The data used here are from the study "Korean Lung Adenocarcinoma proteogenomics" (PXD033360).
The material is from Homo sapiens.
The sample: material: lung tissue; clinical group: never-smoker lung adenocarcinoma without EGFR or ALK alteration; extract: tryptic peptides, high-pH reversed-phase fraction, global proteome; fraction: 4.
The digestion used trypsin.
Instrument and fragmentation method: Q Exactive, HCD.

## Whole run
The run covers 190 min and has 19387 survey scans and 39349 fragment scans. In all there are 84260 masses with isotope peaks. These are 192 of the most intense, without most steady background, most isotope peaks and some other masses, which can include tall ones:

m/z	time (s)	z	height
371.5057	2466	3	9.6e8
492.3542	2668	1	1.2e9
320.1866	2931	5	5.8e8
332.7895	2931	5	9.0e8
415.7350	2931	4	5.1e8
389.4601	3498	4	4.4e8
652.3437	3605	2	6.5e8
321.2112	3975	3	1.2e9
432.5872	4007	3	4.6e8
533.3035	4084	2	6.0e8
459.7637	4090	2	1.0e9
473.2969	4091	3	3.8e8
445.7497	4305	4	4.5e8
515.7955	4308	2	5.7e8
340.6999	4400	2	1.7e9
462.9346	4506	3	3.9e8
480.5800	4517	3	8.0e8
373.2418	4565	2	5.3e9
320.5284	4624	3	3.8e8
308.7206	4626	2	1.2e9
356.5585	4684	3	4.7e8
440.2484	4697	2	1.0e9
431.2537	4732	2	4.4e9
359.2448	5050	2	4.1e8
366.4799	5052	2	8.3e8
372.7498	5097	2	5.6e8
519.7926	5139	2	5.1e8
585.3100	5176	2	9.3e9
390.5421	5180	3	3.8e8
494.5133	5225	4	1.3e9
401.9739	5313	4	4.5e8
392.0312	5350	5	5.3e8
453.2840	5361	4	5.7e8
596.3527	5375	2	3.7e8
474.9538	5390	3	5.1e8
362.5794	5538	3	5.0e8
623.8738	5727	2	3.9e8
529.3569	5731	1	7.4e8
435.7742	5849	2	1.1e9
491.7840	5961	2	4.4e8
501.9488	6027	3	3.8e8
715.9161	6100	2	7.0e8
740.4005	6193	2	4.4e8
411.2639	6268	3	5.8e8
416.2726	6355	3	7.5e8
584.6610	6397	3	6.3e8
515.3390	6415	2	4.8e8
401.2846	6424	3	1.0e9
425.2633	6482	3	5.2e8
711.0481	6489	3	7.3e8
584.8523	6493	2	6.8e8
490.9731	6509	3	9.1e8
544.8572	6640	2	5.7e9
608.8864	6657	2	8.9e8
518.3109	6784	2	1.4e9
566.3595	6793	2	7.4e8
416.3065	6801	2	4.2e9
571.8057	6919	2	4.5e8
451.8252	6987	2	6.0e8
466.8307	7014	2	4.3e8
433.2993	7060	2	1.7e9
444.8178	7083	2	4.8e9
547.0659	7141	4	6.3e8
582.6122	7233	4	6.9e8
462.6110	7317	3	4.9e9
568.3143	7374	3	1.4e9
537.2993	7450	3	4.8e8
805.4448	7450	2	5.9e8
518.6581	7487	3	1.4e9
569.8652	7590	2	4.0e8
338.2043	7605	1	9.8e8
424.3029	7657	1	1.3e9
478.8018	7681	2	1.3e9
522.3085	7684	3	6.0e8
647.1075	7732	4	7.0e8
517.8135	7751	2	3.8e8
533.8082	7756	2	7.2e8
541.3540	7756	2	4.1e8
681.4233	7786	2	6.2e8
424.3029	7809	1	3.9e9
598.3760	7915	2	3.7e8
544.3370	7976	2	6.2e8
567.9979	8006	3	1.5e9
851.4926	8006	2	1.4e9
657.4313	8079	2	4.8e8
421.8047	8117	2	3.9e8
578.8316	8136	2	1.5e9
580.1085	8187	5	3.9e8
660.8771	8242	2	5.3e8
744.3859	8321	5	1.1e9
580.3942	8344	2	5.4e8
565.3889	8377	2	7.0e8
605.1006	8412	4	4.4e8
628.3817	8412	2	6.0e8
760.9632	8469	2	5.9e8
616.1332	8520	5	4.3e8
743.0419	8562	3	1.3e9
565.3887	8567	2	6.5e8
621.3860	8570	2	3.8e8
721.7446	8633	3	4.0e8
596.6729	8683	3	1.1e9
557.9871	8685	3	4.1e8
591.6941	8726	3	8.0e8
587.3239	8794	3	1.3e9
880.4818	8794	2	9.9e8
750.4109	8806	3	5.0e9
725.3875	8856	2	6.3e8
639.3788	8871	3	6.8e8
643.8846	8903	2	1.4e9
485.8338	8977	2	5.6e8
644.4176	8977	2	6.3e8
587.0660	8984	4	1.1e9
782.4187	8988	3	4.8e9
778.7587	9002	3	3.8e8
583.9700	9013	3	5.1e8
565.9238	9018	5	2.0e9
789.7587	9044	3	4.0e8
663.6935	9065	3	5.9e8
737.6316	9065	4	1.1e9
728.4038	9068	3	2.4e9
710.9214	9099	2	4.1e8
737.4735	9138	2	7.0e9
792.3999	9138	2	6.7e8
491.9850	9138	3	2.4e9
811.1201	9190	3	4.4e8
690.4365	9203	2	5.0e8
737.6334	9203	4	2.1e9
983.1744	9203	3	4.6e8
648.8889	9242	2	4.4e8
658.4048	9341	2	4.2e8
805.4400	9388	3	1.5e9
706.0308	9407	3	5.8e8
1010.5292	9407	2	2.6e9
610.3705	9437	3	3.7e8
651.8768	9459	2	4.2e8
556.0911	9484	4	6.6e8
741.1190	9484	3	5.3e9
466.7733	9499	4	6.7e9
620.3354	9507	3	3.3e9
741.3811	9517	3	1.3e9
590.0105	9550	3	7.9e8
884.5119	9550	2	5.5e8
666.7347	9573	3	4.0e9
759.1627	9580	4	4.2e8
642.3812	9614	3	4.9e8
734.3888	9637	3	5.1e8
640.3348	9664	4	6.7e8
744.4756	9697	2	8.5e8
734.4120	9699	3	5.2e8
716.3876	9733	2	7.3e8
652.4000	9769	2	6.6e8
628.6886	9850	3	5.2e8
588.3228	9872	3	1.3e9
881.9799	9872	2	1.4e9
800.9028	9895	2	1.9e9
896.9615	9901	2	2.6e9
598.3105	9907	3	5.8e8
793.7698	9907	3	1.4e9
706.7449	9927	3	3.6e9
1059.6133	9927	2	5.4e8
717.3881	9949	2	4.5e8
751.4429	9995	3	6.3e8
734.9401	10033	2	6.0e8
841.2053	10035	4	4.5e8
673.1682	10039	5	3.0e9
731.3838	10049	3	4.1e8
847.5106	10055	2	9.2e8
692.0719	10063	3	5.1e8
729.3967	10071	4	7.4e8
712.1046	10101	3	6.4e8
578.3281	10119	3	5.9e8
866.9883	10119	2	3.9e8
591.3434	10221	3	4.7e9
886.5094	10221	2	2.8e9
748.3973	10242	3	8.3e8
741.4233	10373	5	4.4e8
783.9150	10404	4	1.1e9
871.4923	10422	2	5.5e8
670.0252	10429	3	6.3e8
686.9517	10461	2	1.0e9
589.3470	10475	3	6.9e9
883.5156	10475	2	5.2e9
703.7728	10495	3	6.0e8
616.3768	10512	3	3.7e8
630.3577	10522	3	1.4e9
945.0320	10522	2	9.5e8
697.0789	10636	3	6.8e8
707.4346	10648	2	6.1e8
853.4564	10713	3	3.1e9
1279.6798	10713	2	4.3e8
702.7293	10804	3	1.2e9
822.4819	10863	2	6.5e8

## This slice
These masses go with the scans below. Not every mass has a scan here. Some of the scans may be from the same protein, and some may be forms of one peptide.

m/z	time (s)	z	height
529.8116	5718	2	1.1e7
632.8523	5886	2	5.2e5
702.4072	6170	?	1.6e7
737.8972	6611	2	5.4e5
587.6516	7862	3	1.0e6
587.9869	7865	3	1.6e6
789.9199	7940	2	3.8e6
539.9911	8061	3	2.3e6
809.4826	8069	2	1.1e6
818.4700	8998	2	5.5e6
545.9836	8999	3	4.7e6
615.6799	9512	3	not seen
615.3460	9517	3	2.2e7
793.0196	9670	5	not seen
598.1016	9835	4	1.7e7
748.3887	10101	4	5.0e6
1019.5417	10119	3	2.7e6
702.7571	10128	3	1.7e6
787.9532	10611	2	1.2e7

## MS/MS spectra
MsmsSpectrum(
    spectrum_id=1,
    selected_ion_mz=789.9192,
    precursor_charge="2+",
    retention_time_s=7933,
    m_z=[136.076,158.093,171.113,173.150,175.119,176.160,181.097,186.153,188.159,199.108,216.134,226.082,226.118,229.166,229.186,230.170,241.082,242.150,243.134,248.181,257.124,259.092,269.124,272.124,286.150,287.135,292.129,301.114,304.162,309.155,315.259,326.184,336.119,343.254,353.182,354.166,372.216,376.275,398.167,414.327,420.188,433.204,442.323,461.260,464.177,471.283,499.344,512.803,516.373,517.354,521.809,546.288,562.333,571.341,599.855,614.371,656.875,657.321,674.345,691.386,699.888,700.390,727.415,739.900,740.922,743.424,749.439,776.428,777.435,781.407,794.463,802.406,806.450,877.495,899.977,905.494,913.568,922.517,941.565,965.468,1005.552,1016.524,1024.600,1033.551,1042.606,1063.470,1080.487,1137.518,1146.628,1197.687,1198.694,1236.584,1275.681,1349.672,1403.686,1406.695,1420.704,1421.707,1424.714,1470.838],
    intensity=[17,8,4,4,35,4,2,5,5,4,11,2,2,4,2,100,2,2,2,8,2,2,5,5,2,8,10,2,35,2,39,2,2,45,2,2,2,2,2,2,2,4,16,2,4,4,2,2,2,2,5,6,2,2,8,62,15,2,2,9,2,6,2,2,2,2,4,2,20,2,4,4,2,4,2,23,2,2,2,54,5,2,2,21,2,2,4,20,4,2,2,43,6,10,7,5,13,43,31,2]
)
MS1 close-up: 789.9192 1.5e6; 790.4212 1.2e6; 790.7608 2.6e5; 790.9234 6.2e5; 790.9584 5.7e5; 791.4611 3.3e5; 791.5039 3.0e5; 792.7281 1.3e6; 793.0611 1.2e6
Putative peptide: (tmt)-IVGDYQQLEER
Confidence: very high
From: Golgin subfamily B member 1 (GOLGB1, Q14789)
Assigned peaks: y(1) +R = 175.119; y(2) +E = 304.162; y(3) +E = 433.204; y(4) +L = 546.288; y(5) +Q = 674.345; y(6) +Q = 802.406; y(7) +Y = 965.468; y(8) +D = 1080.487; y(9) +G = 1137.518; y(10) +V = 1236.584; b(1) +(tmt)-I = 343.254; b(2) +V = 442.323; b(3) +G = 499.344; b(4) +D = 614.371; b(5) +Y = 777.435; b(6) +Q = 905.494; b(7) +Q = 1033.551; b(8) +L = 1146.628; b(9) +E = 1275.681; y(1)-NH3 = 158.093; y(2)-H2O = 286.150; y(2)-NH3 = 287.135; y(5)-NH3 = 657.321; y(8)-NH3 = 1063.470; b(7)-NH3 = 1016.524; a(1) = 315.259; a(2) = 414.327; a(5) = 749.439; a(6) = 877.495; a(7) = 1005.552; precursor-NH3²⁺ = 781.407; int(EE-H2O) = 241.082; int(QL) = 242.150; int(LE) = 243.134; int(QQ) = 257.124; int(EE) = 259.092; int(VGD) = 272.124; int(YQ) = 292.129; int(GDY) = 336.119; int(YQQ) = 420.188; int(GDYQ) = 464.177; imm. Y = 136.076; tag ion = 230.170

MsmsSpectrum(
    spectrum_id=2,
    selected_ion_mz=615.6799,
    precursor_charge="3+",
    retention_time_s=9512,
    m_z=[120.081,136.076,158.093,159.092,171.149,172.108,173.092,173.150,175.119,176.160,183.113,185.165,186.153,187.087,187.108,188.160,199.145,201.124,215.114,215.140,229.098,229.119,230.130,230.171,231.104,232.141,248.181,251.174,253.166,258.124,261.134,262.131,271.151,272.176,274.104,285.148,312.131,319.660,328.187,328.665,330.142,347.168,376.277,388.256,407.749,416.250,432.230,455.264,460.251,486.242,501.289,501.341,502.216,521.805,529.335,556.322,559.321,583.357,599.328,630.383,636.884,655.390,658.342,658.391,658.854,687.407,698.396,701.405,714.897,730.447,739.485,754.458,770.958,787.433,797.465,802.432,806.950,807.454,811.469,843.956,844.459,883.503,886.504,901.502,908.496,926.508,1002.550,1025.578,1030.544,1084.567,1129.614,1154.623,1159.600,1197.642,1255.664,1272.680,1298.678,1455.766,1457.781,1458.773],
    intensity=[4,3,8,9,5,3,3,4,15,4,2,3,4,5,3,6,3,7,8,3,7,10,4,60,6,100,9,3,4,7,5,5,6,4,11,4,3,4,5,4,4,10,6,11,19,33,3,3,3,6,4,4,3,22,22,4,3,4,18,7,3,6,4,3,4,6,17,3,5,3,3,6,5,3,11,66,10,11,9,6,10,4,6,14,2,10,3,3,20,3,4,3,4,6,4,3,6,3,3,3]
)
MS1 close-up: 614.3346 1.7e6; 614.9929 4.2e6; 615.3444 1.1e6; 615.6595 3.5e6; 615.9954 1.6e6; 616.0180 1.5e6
Putative peptide: (tmt)-WITGDVEVVLRDGR as its M+1 isotope
Confidence: very high
From: Polyunsaturated fatty acid 5-lipoxygenase (ALOX5, P09917)
Assigned peaks: y(1) +R = 175.119; y(2) +G = 232.141; y(3) +D = 347.168; y(7)²⁺ = 407.749; y(9)²⁺ +VE = 521.805; y(13)²⁺ = 714.897; b(1) +(tmt)-W = 416.250; b(2) +I = 529.335; b(3) +T = 630.383; b(4) +G = 687.407; b(5) +D = 802.432; b(6) +V = 901.502; b(7) +E = 1030.544; b(8) +V = 1129.614; b(12)²⁺ = 806.950; y(1)-NH3 = 158.093; y(2)-NH3 = 215.114; y(3)-NH3 = 330.142; y(4)-NH3 = 486.242; y(5)-NH3 = 599.328; y(6)-NH3 = 698.396; y(7)-NH3 = 797.465; y(8)-NH3 = 926.508; y(9)-NH3 = 1025.578; y(12)-NH3 = 1298.678; a(1) = 388.256; a(2) = 501.341; a(7) = 1002.550; int(VV-CO) = 171.149; int(VV) = 199.145; int(VE-CO) = 201.124; int(IT) = 215.140; int(VE) = 229.119; int(TGD) = 274.104; int(VEV) = 328.187; imm. W = 159.092; tag ion = 230.171; b(12)²⁺ M+1 = 807.454

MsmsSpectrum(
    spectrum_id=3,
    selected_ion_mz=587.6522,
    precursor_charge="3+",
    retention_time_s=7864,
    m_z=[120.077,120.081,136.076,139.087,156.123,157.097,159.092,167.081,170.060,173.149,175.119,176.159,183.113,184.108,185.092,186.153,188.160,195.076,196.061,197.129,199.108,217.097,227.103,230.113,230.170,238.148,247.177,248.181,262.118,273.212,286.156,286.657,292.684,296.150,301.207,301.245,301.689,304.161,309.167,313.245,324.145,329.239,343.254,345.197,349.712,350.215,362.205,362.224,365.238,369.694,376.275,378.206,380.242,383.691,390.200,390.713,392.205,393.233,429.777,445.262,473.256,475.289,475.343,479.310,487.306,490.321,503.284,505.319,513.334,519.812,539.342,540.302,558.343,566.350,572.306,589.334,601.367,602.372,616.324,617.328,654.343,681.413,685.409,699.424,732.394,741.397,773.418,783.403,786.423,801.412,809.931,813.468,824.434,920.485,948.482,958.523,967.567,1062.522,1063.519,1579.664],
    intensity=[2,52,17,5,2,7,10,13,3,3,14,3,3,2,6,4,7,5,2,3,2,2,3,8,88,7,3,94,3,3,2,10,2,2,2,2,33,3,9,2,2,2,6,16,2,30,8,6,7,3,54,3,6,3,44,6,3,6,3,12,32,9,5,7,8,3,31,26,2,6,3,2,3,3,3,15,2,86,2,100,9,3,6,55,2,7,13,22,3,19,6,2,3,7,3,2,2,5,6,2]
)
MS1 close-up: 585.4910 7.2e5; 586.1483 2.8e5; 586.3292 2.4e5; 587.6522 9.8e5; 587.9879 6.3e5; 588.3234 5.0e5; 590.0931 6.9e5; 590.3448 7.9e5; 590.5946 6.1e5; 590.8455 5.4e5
Putative peptide: (tmt)-C(cam)LNPSFNPPEK(tmt)
Confidence: very high
From: Follistatin-related protein 1 (FSTL1, Q12841)
Assigned peaks: y(1) +K(tmt) = 376.275; y(2) +E = 505.319; y(3) +P = 602.372; y(3)²⁺ = 301.689; y(4) +P = 699.424; y(4)²⁺ = 350.215; y(5) +N = 813.468; b(1) +(tmt)-C(cam) = 390.200; b(2) +L = 503.284; b(3) +N = 617.328; b(5) +PS = 801.412; b(6) +F = 948.482; b(7) +N = 1062.522; y(2)-H2O = 487.306; y(3)-H2O²⁺ = 292.684; y(4)-H2O = 681.413; b(5)-H2O = 783.403; a(1) = 362.205; a(2) = 475.289; a(3) = 589.334; a(5) = 773.418; a(6) = 920.485; int(PS-CO) = 157.097; int(PS-H2O) = 167.081; int(PS) = 185.092; int(PE-CO) = 199.108; int(PE) = 227.103; int(FN) = 262.118; imm. F = 120.081; tag ion = 230.170; b(7) M+1 = 1063.519

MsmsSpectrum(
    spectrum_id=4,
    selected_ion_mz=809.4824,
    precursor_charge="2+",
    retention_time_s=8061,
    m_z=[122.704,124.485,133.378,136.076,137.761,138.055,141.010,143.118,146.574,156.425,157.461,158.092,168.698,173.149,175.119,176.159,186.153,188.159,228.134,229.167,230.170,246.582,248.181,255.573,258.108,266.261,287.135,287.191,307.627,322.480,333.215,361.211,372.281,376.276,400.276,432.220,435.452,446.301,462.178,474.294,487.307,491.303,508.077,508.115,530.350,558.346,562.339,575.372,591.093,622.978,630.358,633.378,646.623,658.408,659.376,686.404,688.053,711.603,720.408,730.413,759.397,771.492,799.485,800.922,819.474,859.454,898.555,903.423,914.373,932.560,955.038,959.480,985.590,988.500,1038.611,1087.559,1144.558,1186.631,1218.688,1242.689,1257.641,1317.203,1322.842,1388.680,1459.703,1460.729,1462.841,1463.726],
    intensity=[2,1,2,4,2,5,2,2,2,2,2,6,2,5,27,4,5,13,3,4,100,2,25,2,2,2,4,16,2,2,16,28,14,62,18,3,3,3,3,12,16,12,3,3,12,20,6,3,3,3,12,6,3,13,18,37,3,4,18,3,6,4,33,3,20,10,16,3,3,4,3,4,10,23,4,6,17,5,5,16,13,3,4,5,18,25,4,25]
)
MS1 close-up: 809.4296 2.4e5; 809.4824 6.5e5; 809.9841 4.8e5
Putative peptide: (tmt)-GISAQIVSAADK(tmt)
Confidence: very high
From: Vacuolar protein sorting-associated protein 8 homolog (VPS8, Q8N3P4)
Assigned peaks: y(1) +K(tmt) = 376.276; y(2) +D = 491.303; y(3) +A = 562.339; y(4) +A = 633.378; y(5) +S = 720.408; y(6) +V = 819.474; y(7) +I = 932.560; y(10) +SAQ = 1218.688; b(1) +(tmt)-G = 287.191; b(2) +I = 400.276; b(3) +S = 487.307; b(4) +A = 558.346; b(5) +Q = 686.404; b(6) +I = 799.485; b(7) +V = 898.555; b(8) +S = 985.590; b(11) +AAD = 1242.689; b(9)-H2O = 1038.611; a(2) = 372.281; a(4) = 530.350; a(5) = 658.408; a(6) = 771.492; int(AAD) = 258.108; int(SAQ) = 287.135; tag ion = 230.170

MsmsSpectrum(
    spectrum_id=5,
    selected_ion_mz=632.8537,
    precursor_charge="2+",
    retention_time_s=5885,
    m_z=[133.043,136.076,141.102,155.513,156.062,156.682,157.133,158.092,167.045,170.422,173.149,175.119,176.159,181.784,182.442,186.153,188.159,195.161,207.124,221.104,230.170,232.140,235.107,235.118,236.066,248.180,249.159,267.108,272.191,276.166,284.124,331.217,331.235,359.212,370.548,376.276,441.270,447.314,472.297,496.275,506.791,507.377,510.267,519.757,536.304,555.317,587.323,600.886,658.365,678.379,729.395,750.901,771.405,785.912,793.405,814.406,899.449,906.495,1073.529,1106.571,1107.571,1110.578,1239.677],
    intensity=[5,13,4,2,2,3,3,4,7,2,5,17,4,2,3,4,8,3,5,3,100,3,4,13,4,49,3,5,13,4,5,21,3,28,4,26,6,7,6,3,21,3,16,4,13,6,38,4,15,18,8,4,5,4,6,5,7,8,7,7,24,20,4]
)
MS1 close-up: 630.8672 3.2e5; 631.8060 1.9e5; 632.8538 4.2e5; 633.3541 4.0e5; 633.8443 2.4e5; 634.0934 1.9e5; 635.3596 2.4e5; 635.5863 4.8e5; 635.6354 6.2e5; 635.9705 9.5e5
Putative peptide: (tmt)-EIDAAC(cam)K(tmt)
Confidence: very high
From: Centrosomal protein of 128 kDa (CEP128, Q6ZU80)
Assigned peaks: y(1) +K(tmt) = 376.276; y(2) +C(cam) = 536.304; y(4) +AA = 678.379; y(5) +D = 793.405; y(6) +I = 906.495; b(1) +(tmt)-E = 359.212; b(2) +I = 472.297; b(3) +D = 587.323; b(4) +A = 658.365; b(5) +A = 729.395; a(1) = 331.217; imm. C(cam) = 133.043; tag ion = 230.170

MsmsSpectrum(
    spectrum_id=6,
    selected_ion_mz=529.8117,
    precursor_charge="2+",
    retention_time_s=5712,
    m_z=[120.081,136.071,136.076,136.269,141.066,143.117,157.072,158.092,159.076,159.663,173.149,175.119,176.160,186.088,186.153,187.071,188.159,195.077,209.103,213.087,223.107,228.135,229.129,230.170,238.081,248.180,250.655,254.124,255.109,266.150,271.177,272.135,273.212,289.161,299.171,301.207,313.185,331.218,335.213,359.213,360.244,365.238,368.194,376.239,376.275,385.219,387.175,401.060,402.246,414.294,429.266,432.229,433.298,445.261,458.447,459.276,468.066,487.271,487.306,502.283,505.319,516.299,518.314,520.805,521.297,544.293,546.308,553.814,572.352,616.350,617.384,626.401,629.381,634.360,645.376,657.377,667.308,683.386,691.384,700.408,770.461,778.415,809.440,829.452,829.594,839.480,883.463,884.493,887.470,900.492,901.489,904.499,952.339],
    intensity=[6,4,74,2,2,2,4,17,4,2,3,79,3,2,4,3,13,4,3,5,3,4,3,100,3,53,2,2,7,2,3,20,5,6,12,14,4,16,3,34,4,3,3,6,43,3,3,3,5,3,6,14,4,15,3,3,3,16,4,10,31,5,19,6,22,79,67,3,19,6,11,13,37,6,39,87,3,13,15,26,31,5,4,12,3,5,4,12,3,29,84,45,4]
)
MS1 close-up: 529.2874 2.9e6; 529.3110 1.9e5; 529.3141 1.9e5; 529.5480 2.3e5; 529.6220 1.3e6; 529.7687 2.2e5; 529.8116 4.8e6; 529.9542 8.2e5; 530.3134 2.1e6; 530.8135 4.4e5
Putative peptide: (tmt)-EQGLLNR
Confidence: very high
From: Golgin subfamily B member 1 (GOLGB1, Q14789) (or a close relative)
Assigned peaks: y(1) +R = 175.119; y(2) +N = 289.161; y(3) +L = 402.246; y(5) +GL = 572.352; y(6) +Q = 700.408; b(1) +(tmt)-E = 359.213; b(2) +Q = 487.271; b(3) +G = 544.293; b(4) +L = 657.377; b(5) +L = 770.461; y(1)-NH3 = 158.092; y(2)-NH3 = 272.135; y(3)-NH3 = 385.219; y(6)-NH3 = 683.386; a(1) = 331.218; a(2) = 459.276; a(3) = 516.299; a(4) = 629.381; precursor-H2O²⁺ = 520.805; precursor-NH3²⁺ = 521.297; int(QGL) = 299.171; tag ion = 230.170

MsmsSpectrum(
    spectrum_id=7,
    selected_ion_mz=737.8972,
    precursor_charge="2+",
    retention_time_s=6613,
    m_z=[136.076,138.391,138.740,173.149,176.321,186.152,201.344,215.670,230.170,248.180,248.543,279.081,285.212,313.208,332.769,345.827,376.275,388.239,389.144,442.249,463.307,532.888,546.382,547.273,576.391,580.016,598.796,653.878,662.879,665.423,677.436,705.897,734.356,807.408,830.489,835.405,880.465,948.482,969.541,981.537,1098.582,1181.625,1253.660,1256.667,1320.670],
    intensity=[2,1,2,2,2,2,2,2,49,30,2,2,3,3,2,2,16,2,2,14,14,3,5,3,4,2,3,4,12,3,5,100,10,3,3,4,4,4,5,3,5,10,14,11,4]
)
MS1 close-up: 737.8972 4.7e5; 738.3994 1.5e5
Putative peptide: (tmt)-M(ox)EYETLSK(tmt)
Confidence: high
From: Golgin subfamily B member 1 (GOLGB1, Q14789)
Assigned peaks: y(1) +K(tmt) = 376.275; y(2) +S = 463.307; y(3) +L = 576.391; y(4) +T = 677.436; y(6) +YE = 969.541; y(7) +E = 1098.582; b(2)-CH4SO = 442.249; b(4)-CH4SO = 734.356; b(5)-CH4SO = 835.405; b(6)-CH4SO = 948.482; precursor-CH4SO²⁺ = 705.897; imm. Y = 136.076; tag ion = 230.170

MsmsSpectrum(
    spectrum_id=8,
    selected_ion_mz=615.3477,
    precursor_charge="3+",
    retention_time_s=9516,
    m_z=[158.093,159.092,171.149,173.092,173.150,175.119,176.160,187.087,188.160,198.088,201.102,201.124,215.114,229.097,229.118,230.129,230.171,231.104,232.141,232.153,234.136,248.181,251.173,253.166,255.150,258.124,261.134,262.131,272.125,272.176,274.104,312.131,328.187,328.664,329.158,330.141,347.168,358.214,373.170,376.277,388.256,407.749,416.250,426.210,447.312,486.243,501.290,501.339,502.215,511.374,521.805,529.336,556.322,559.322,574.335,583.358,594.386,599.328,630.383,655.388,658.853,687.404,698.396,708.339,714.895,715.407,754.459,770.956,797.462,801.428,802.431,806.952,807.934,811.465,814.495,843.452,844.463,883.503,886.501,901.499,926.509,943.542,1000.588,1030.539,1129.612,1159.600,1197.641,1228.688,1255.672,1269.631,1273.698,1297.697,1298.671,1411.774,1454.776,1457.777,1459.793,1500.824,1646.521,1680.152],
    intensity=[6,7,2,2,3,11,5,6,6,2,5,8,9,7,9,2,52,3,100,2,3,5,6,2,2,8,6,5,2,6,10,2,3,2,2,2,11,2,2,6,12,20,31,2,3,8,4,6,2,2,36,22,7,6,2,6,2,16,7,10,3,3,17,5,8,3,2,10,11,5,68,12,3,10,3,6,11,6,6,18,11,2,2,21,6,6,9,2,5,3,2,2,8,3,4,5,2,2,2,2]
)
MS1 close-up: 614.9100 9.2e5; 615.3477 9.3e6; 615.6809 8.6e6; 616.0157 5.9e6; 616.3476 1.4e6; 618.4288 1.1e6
Putative peptide: (tmt)-WITGDVEVVLRDGR
Confidence: very high
From: Polyunsaturated fatty acid 5-lipoxygenase (ALOX5, P09917)
Assigned peaks: y(1) +R = 175.119; y(2) +G = 232.141; y(3) +D = 347.168; y(6)²⁺ +VLR = 358.214; y(7) +V = 814.495; y(7)²⁺ = 407.749; y(8) +E = 943.542; y(9)²⁺ +V = 521.805; y(13)²⁺ = 714.895; b(1) +(tmt)-W = 416.250; b(2) +I = 529.336; b(3) +T = 630.383; b(4) +G = 687.404; b(5) +D = 802.431; b(6) +V = 901.499; b(7) +E = 1030.539; b(8) +V = 1129.612; b(9) +V = 1228.688; b(12)²⁺ +LRD = 806.952; y(1)-NH3 = 158.093; y(2)-NH3 = 215.114; y(3)-H2O = 329.158; y(3)-NH3 = 330.141; y(4)-NH3 = 486.243; y(5)-NH3 = 599.328; y(6)-NH3 = 698.396; y(7)-NH3 = 797.462; y(8)-NH3 = 926.509; y(12)-H2O = 1297.697; y(12)-NH3 = 1298.671; a(1) = 388.256; a(2) = 501.339; int(VE-CO) = 201.124; int(VE) = 229.118; int(GDV) = 272.125; int(TGD) = 274.104; int(VEV) = 328.187; int(TGDV) = 373.170; imm. W = 159.092; tag ion = 230.171

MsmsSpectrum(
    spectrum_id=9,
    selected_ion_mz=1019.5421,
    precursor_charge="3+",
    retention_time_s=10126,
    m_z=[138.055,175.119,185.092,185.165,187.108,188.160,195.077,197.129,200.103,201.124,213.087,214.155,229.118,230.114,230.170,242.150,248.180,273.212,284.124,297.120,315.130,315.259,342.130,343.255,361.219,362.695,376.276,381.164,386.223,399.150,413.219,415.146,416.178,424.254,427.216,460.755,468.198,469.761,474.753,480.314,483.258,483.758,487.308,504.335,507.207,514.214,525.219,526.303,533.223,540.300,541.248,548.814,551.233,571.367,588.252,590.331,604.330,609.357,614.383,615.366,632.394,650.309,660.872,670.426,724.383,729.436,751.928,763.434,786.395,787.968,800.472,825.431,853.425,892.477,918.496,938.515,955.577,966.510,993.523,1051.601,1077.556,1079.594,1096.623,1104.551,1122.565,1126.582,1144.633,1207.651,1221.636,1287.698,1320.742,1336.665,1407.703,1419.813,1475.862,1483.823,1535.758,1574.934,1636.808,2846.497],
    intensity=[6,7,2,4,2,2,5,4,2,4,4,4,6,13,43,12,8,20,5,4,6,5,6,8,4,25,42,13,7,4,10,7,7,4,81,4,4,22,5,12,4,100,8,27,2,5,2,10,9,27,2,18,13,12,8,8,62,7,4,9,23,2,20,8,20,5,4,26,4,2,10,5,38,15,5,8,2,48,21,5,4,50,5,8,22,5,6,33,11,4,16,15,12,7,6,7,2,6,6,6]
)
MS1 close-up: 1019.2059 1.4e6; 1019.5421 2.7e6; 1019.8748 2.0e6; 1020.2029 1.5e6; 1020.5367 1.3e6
Putative peptide: (tmt)-LHEDELLQLVTQADVETEMQQK(tmt) as its M+1 isotope
Confidence: very high
From: Golgin subfamily B member 1 (GOLGB1, Q14789)
Assigned peaks: y(1) +K(tmt) = 376.276; y(2) +Q = 504.335; y(3) +Q = 632.394; y(4) +M = 763.434; y(5) +E = 892.477; y(6) +T = 993.523; y(7) +E = 1122.565; y(8) +V = 1221.636; y(9) +D = 1336.665; y(10) +A = 1407.703; y(11) +Q = 1535.758; y(12) +T = 1636.808; b(1) +(tmt)-L = 343.255; b(2) +H = 480.314; b(3) +E = 609.357; b(4) +D = 724.383; b(4)²⁺ = 362.695; b(5) +E = 853.425; b(5)²⁺ = 427.216; b(6) +L = 966.510; b(6)²⁺ = 483.758; b(7) +L = 1079.594; b(7)²⁺ = 540.300; b(8) +Q = 1207.651; b(8)²⁺ = 604.330; b(9) +L = 1320.742; b(9)²⁺ = 660.872; b(10) +V = 1419.813; y(2)-NH3 = 487.308; y(3)-H2O = 614.383; y(3)-NH3 = 615.366; y(7)-H2O = 1104.551; b(6)-H2O²⁺ = 474.753; b(11)-H2O²⁺ = 751.928; a(1) = 315.259; a(5) = 825.431; a(6) = 938.515; a(7) = 1051.601; int(QA) = 200.103; int(VT) = 201.124; int(LQ-CO) = 214.155; int(VE) = 229.118; int(TQ) = 230.114; int(LQ) = 242.150; int(QAD) = 315.130; int(TQAD) = 416.178; tag ion = 230.170

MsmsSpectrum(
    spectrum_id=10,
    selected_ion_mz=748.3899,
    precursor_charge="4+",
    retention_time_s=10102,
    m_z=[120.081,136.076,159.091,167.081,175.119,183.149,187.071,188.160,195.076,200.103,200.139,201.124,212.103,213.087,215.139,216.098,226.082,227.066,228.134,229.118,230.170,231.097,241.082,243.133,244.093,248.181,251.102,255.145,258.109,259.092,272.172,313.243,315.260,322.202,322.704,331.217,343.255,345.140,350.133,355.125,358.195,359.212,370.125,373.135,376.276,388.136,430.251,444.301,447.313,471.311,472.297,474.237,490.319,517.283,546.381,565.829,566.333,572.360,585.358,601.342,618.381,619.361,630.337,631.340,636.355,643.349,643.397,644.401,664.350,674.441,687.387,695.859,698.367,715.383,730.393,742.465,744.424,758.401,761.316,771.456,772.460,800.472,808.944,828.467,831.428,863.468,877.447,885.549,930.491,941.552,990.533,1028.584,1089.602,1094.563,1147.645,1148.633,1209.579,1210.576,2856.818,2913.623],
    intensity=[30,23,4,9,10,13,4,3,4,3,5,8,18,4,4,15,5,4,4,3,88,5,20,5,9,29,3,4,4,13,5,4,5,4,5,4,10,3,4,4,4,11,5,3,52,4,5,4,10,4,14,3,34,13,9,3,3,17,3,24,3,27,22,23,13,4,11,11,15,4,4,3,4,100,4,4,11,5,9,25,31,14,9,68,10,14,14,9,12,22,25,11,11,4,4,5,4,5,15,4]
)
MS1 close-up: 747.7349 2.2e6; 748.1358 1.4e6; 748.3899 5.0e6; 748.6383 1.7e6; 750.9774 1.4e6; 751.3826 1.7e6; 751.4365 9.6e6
Putative peptide: (tmt)-ELENLLSQEEEENIVLEEENK(tmt) as its M+2 isotope
Confidence: very high
From: Golgin subfamily B member 1 (GOLGB1, Q14789)
Assigned peaks: y(1) +K(tmt) = 376.276; y(2) +N = 490.319; y(3) +E = 619.361; y(5) +EE = 877.447; y(6) +L = 990.533; y(7) +V = 1089.602; b(1) +(tmt)-E = 359.212; b(2) +L = 472.297; b(3) +E = 601.342; b(4) +N = 715.383; b(5) +L = 828.467; b(6) +L = 941.552; b(7) +S = 1028.584; y(4)-H2O = 730.393; a(1) = 331.217; a(2) = 444.301; a(4) = 687.387; a(5) = 800.472; int(SQE) = 345.140; int(EEN-H2O) = 355.125; int(EEE-H2O) = 370.125; int(EEN) = 373.135; int(EEE) = 388.136; tag ion = 230.170

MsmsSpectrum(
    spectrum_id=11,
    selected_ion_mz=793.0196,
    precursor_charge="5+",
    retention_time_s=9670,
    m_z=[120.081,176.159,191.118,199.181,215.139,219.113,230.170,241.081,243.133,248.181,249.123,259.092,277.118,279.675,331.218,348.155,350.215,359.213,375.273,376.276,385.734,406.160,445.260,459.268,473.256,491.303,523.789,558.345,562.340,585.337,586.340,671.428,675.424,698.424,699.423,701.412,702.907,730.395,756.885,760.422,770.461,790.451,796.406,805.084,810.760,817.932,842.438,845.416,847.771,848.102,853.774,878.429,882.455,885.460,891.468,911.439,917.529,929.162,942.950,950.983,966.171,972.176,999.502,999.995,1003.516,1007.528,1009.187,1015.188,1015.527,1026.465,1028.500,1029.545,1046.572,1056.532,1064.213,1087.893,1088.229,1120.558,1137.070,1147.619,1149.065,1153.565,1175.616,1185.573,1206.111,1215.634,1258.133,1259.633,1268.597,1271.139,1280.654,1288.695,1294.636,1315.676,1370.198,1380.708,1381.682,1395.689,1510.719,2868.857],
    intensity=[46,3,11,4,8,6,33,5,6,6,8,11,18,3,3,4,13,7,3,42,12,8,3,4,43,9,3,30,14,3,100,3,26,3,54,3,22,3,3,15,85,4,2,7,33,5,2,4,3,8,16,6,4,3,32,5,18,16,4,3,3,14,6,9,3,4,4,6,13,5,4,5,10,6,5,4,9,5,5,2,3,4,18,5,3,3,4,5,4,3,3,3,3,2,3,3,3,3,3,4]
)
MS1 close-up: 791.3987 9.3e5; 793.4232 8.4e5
Putative peptide: (tmt)-ENIIAFEEIIEPYR(cit)LHEDDK(tmt)EQDIADK(tmt)
Confidence: high
From: Solute carrier family 12 member 2 (SLC12A2, P55011)
Assigned peaks: y(1) +K(tmt) = 376.276; y(2) +D = 491.303; y(3) +A = 562.340; y(4) +I = 675.424; y(5) +D = 790.451; y(8)²⁺ +K(tmt)EQ = 702.907; y(9)²⁺ +D = 760.422; y(10)²⁺ +D = 817.932; y(11)²⁺ +E = 882.455; y(12)²⁺ +H = 950.983; y(13)²⁺ +L = 1007.528; y(17)²⁺ = 1280.654; y(21)³⁺ = 1015.527; y(23)³⁺ +AF = 1088.229; b(1) +(tmt)-E = 359.213; b(2) +N = 473.256; b(3) +I = 586.340; b(4) +I = 699.423; b(5) +A = 770.461; b(6) +F = 917.529; b(7) +E = 1046.572; b(8) +E = 1175.616; b(9) +I = 1288.695; b(20)³⁺ = 972.176; b(21)³⁺ +E = 1015.188; b(7)-NH3 = 1029.545; a(1) = 331.218; a(2) = 445.260; a(3) = 558.345; a(4) = 671.428; a(8) = 1147.619; int(AF-CO) = 191.118; int(EI-CO) = 215.139; int(AF) = 219.113; int(EE-H2O) = 241.081; int(EI) = 243.133; int(FE-CO) = 249.123; int(EE) = 259.092; int(FE) = 277.118; int(AFE) = 348.155; int(FEE) = 406.160; int(DK(tmt)EQ) = 730.395; imm. F = 120.081; tag ion = 230.170

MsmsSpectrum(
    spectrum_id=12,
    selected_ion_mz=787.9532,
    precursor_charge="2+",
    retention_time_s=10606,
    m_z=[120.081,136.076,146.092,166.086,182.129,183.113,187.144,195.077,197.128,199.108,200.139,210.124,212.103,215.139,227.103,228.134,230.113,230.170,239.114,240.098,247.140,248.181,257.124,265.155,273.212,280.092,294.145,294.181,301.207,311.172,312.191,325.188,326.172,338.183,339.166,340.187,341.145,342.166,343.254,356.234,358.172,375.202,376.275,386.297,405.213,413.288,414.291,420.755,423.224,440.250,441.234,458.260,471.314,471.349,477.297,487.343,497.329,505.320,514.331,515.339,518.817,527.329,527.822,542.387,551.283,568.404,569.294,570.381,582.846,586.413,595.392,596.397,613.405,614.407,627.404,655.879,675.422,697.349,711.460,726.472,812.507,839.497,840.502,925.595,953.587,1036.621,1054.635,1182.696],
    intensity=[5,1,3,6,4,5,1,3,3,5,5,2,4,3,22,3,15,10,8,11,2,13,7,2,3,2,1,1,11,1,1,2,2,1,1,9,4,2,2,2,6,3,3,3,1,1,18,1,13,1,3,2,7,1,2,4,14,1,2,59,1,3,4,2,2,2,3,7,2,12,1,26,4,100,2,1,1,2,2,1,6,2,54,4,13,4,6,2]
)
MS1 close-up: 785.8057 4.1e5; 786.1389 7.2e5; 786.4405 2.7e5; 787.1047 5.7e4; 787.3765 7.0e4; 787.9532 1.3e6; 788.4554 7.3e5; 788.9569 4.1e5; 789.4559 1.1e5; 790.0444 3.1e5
Putative peptide: (tmt)-ALTVPELTQQVF
Confidence: very high
From: Tubulin beta chain (TUBB, P07437)
Assigned peaks: y(1) +F = 166.086; y(2) +V = 265.155; b(1) +(tmt)-A = 301.207; b(2) +L = 414.291; b(3) +T = 515.339; b(4) +V = 614.407; b(5) +P = 711.460; b(6) +E = 840.502; b(7) +L = 953.587; b(8) +T = 1054.635; b(9) +Q = 1182.696; y(3)-H2O = 375.202; b(3)-H2O = 497.329; b(4)-H2O = 596.397; b(8)-H2O = 1036.621; a(1) = 273.212; a(2) = 386.297; a(3) = 487.343; a(4) = 586.413; a(6) = 812.507; a(7) = 925.595; int(LT-CO) = 187.144; int(VP) = 197.128; int(PE-CO) = 199.108; int(QV-CO) = 200.139; int(TQ-H2O) = 212.103; int(LT) = 215.139; int(PE) = 227.103; int(QV) = 228.134; int(TQ) = 230.113; int(QQ) = 257.124; int(VPE) = 326.172; int(PEL) = 340.187; int(TQQ) = 358.172; int(PELT) = 441.234; int(PELTQ) = 569.294; int(PELTQQ) = 697.349; imm. F = 120.081; tag ion = 230.170

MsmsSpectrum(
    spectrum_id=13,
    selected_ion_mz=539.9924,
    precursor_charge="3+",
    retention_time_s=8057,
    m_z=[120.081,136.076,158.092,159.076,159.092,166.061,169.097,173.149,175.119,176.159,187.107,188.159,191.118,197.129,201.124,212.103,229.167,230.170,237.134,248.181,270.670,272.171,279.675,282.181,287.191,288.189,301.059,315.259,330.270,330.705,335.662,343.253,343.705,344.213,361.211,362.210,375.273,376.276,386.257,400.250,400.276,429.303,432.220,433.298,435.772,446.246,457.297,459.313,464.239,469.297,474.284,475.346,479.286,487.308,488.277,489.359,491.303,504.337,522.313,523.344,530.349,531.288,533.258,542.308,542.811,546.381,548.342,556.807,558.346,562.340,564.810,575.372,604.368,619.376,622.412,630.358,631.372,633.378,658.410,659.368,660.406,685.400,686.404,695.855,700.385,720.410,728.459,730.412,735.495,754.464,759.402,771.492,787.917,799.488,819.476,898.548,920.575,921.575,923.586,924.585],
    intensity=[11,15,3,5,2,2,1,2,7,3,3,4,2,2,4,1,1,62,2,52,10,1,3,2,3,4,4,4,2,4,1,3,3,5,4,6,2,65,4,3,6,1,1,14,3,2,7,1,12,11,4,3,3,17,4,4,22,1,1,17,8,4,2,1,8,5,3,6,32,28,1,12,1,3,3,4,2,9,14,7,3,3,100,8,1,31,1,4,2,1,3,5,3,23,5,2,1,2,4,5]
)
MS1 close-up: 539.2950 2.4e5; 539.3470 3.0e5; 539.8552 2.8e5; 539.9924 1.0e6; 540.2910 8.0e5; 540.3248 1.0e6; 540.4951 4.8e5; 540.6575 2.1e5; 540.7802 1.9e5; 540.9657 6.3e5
Same neutral mass as scan 4, at another charge and at about the same time. Shared peaks include scan 4's b(6), b(7), y(1), y(2), y(3), y(4), y(5) and y(6).
Putative peptide: (tmt)-GISAQIVSAADK(tmt)
Confidence: very high
From: Vacuolar protein sorting-associated protein 8 homolog (VPS8, Q8N3P4)
Assigned peaks: y(1) +K(tmt) = 376.276; y(2) +D = 491.303; y(3) +A = 562.340; y(4) +A = 633.378; y(5) +S = 720.410; y(6) +V = 819.476; b(1) +(tmt)-G = 287.191; b(2) +I = 400.276; b(3) +S = 487.308; b(4) +A = 558.346; b(5) +Q = 686.404; b(6) +I = 799.488; b(7) +V = 898.548; b(3)-H2O = 469.297; a(3) = 459.313; a(4) = 530.349; a(5) = 658.410; a(6) = 771.492; int(SA) = 159.076; int(VS-H2O) = 169.097; int(VS) = 187.107; int(IS) = 201.124; tag ion = 230.170

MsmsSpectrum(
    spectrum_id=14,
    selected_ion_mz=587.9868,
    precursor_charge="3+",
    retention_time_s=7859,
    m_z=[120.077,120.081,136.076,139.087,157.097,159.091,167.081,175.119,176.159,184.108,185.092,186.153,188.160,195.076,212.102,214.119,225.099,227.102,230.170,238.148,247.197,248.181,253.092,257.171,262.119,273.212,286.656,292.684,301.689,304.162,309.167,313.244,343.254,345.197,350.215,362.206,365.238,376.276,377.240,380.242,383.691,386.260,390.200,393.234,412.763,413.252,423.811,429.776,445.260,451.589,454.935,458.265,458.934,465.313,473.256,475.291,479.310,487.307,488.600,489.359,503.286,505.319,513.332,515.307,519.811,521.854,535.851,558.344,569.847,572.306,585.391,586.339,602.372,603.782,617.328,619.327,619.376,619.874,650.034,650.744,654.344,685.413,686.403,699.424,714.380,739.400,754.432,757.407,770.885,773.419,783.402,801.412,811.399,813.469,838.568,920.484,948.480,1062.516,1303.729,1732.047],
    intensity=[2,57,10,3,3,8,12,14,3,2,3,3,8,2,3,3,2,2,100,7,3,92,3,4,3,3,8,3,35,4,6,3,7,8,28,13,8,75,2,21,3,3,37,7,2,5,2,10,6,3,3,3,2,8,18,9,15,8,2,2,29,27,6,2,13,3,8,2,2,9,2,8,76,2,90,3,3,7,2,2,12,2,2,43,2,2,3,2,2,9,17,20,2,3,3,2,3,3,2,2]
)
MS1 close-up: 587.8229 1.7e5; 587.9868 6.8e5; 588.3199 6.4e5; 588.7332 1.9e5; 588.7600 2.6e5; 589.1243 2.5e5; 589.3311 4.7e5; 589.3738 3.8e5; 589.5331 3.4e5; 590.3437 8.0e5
Putative peptide: (tmt)-C(cam)LNPSFNPPEK(tmt) as its M+1 isotope
Confidence: very high
From: Follistatin-related protein 1 (FSTL1, Q12841)
Assigned peaks: y(1) +K(tmt) = 376.276; y(2) +E = 505.319; y(3) +P = 602.372; y(3)²⁺ = 301.689; y(4) +P = 699.424; y(4)²⁺ = 350.215; y(5) +N = 813.469; b(1) +(tmt)-C(cam) = 390.200; b(2) +L = 503.286; b(3) +N = 617.328; b(4) +P = 714.380; b(5) +S = 801.412; b(6) +F = 948.480; b(7) +N = 1062.516; y(2)-H2O = 487.307; y(3)-H2O²⁺ = 292.684; b(5)-H2O = 783.402; a(1) = 362.206; a(2) = 475.291; a(5) = 773.419; a(6) = 920.484; int(PS-CO) = 157.097; int(PS-H2O) = 167.081; int(NP-CO) = 184.108; int(PS) = 185.092; int(NP) = 212.102; int(PE) = 227.102; int(FN) = 262.119; imm. F = 120.081; tag ion = 230.170

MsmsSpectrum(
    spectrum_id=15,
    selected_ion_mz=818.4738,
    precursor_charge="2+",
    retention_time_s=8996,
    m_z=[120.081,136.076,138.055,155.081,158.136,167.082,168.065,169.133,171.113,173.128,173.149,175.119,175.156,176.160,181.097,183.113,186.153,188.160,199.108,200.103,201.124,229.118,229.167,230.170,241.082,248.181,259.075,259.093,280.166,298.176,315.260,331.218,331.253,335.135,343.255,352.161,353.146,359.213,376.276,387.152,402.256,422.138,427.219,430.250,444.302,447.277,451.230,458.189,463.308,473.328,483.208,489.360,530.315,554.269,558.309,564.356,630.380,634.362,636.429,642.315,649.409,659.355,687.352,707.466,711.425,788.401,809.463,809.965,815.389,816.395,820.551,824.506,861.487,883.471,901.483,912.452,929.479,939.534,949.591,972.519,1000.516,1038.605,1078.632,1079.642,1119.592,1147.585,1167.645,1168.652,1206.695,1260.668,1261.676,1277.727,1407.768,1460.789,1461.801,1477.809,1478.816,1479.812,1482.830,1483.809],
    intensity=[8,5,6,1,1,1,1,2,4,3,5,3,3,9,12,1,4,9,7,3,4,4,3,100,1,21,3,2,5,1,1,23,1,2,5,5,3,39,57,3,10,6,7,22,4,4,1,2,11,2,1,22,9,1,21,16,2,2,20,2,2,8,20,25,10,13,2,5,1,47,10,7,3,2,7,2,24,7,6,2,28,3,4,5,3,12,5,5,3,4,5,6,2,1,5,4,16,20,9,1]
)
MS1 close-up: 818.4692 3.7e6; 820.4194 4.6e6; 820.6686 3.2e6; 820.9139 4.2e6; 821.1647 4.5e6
Putative peptide: (tmt)-EAQEEIAFLK(tmt)
Confidence: very high
From: Golgin subfamily B member 1 (GOLGB1, Q14789)
Assigned peaks: y(1) +K(tmt) = 376.276; y(2) +L = 489.360; y(3) +F = 636.429; y(4) +A = 707.466; y(5) +I = 820.551; y(6) +E = 949.591; y(7) +E = 1078.632; y(8) +Q = 1206.695; y(9) +A = 1277.727; b(1) +(tmt)-E = 359.213; b(2) +A = 430.250; b(3) +Q = 558.309; b(4) +E = 687.352; b(5) +E = 816.395; b(6) +I = 929.479; b(7) +A = 1000.516; b(8) +F = 1147.585; b(9) +L = 1260.668; b(6)-NH3 = 912.452; a(1) = 331.218; a(2) = 402.256; a(3) = 530.315; a(4) = 659.355; a(5) = 788.401; a(6) = 901.483; a(7) = 972.519; a(8) = 1119.592; precursor-H2O²⁺ = 809.463; precursor-NH3²⁺ = 809.965; int(AQ) = 200.103; int(EE-H2O) = 241.082; int(EE) = 259.093; int(QEE) = 387.152; int(AQEE) = 458.189; imm. F = 120.081; tag ion = 230.170; y(7) M+1 = 1079.642; b(9) M+1 = 1261.676

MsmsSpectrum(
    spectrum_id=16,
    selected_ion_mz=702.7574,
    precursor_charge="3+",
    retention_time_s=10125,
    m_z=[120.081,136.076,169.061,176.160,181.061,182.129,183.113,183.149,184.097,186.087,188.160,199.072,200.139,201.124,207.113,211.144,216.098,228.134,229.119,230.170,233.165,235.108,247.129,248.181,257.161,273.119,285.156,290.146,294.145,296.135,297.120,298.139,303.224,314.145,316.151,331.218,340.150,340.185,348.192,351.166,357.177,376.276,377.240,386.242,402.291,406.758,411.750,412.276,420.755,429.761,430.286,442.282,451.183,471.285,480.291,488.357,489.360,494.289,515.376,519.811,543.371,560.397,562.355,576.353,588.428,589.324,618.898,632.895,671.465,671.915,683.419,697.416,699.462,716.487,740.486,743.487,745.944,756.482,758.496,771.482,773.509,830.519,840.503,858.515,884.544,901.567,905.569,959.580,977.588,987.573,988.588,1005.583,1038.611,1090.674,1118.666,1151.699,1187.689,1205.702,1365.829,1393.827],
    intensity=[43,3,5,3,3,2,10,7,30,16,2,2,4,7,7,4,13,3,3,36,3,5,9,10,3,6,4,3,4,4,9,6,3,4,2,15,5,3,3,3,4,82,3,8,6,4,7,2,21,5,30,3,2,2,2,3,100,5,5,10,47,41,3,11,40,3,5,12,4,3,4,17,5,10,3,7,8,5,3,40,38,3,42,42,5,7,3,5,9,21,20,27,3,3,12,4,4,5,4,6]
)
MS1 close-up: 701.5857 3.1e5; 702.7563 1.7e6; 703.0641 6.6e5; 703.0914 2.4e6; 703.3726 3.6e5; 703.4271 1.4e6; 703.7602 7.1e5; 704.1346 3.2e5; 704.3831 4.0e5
Putative peptide: (tmt)-TVLK(succ)SFLSQGQVLK(tmt)
Confidence: high
From: ATP synthase peripheral stalk subunit OSCP, mitochondrial (ATP5PO, P48047)
Assigned peaks: y(1) +K(tmt) = 376.276; y(2) +L = 489.360; y(3) +V = 588.428; y(4) +Q = 716.487; y(5) +G = 773.509; y(6) +Q = 901.567; b(1) +(tmt)-T = 331.218; b(2) +V = 430.286; b(3) +L = 543.371; b(4) +K(succ) = 771.482; b(4)²⁺ = 386.242; b(5) +S = 858.515; b(5)²⁺ = 429.761; b(6) +F = 1005.583; b(7) +L = 1118.666; b(8) +S = 1205.702; y(4)-NH3 = 699.462; y(5)-NH3 = 756.482; y(6)-NH3 = 884.544; b(2)-H2O = 412.276; b(4)-H2O²⁺ = 377.240; b(5)-H2O = 840.503; b(5)-H2O²⁺ = 420.755; b(6)-H2O = 987.573; b(6)-H2O²⁺ = 494.289; b(8)-H2O = 1187.689; a(1) = 303.224; a(2) = 402.291; a(3) = 515.376; a(4) = 743.487; a(5) = 830.519; a(6) = 977.588; a(7) = 1090.674; int(LS-H2O) = 183.113; int(QG) = 186.087; int(QV-CO) = 200.139; int(LS) = 201.124; int(SF-CO) = 207.113; int(SQ) = 216.098; int(QV) = 228.134; int(SF) = 235.108; int(SQG) = 273.119; int(GQV) = 285.156; int(K(succ)S-H2O) = 298.139; int(QGQ) = 314.145; int(K(succ)S) = 316.151; int(SFL) = 348.192; imm. F = 120.081; tag ion = 230.170

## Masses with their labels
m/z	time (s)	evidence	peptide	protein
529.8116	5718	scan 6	(tmt)-EQGLLNR	GOLGB1 (or a close relative)
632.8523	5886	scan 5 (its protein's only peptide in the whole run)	(tmt)-EIDAAC(cam)K(tmt)	CEP128 (rests on one peptide)
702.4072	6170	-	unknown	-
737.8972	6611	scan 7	(tmt)-M(ox)EYETLSK(tmt)	GOLGB1
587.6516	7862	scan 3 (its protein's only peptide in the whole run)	(tmt)-C(cam)LNPSFNPPEK(tmt)	FSTL1 (rests on one peptide)
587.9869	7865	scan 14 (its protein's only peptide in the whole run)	(tmt)-C(cam)LNPSFNPPEK(tmt) as its M+1 isotope	FSTL1 (rests on one peptide)
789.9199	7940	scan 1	(tmt)-IVGDYQQLEER	GOLGB1
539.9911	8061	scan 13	(tmt)-GISAQIVSAADK(tmt)	VPS8
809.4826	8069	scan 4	(tmt)-GISAQIVSAADK(tmt)	VPS8
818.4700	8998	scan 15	(tmt)-EAQEEIAFLK(tmt)	GOLGB1
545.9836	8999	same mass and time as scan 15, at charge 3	(tmt)-EAQEEIAFLK(tmt)	GOLGB1
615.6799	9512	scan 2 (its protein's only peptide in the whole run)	(tmt)-WITGDVEVVLRDGR as its M+1 isotope	ALOX5 (rests on one peptide)
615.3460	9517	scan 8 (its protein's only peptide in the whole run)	(tmt)-WITGDVEVVLRDGR	ALOX5 (rests on one peptide)
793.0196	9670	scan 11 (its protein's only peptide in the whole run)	(tmt)-ENIIAFEEIIEPYR(cit)LHEDDK(tmt)EQDIADK(tmt)	SLC12A2 (rests on one peptide)
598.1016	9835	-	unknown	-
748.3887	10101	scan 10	(tmt)-ELENLLSQEEEENIVLEEENK(tmt) as its M+2 isotope	GOLGB1
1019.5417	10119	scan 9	(tmt)-LHEDELLQLVTQADVETEMQQK(tmt) as its M+1 isotope	GOLGB1
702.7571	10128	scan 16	(tmt)-TVLK(succ)SFLSQGQVLK(tmt)	ATP5PO
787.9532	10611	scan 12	(tmt)-ALTVPELTQQVF	TUBB

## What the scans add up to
- Scans 1, 6, 7, 9, 10 and 15: 6 peptides of Golgin subfamily B member 1 (GOLGB1, Q14789). These scans cover residues 232-253, 568-577, 1733-1740, 2412-2432, 2476-2486 and 2773-2779 of its 3259 residues. 1 of the peptides could also come from a close relative.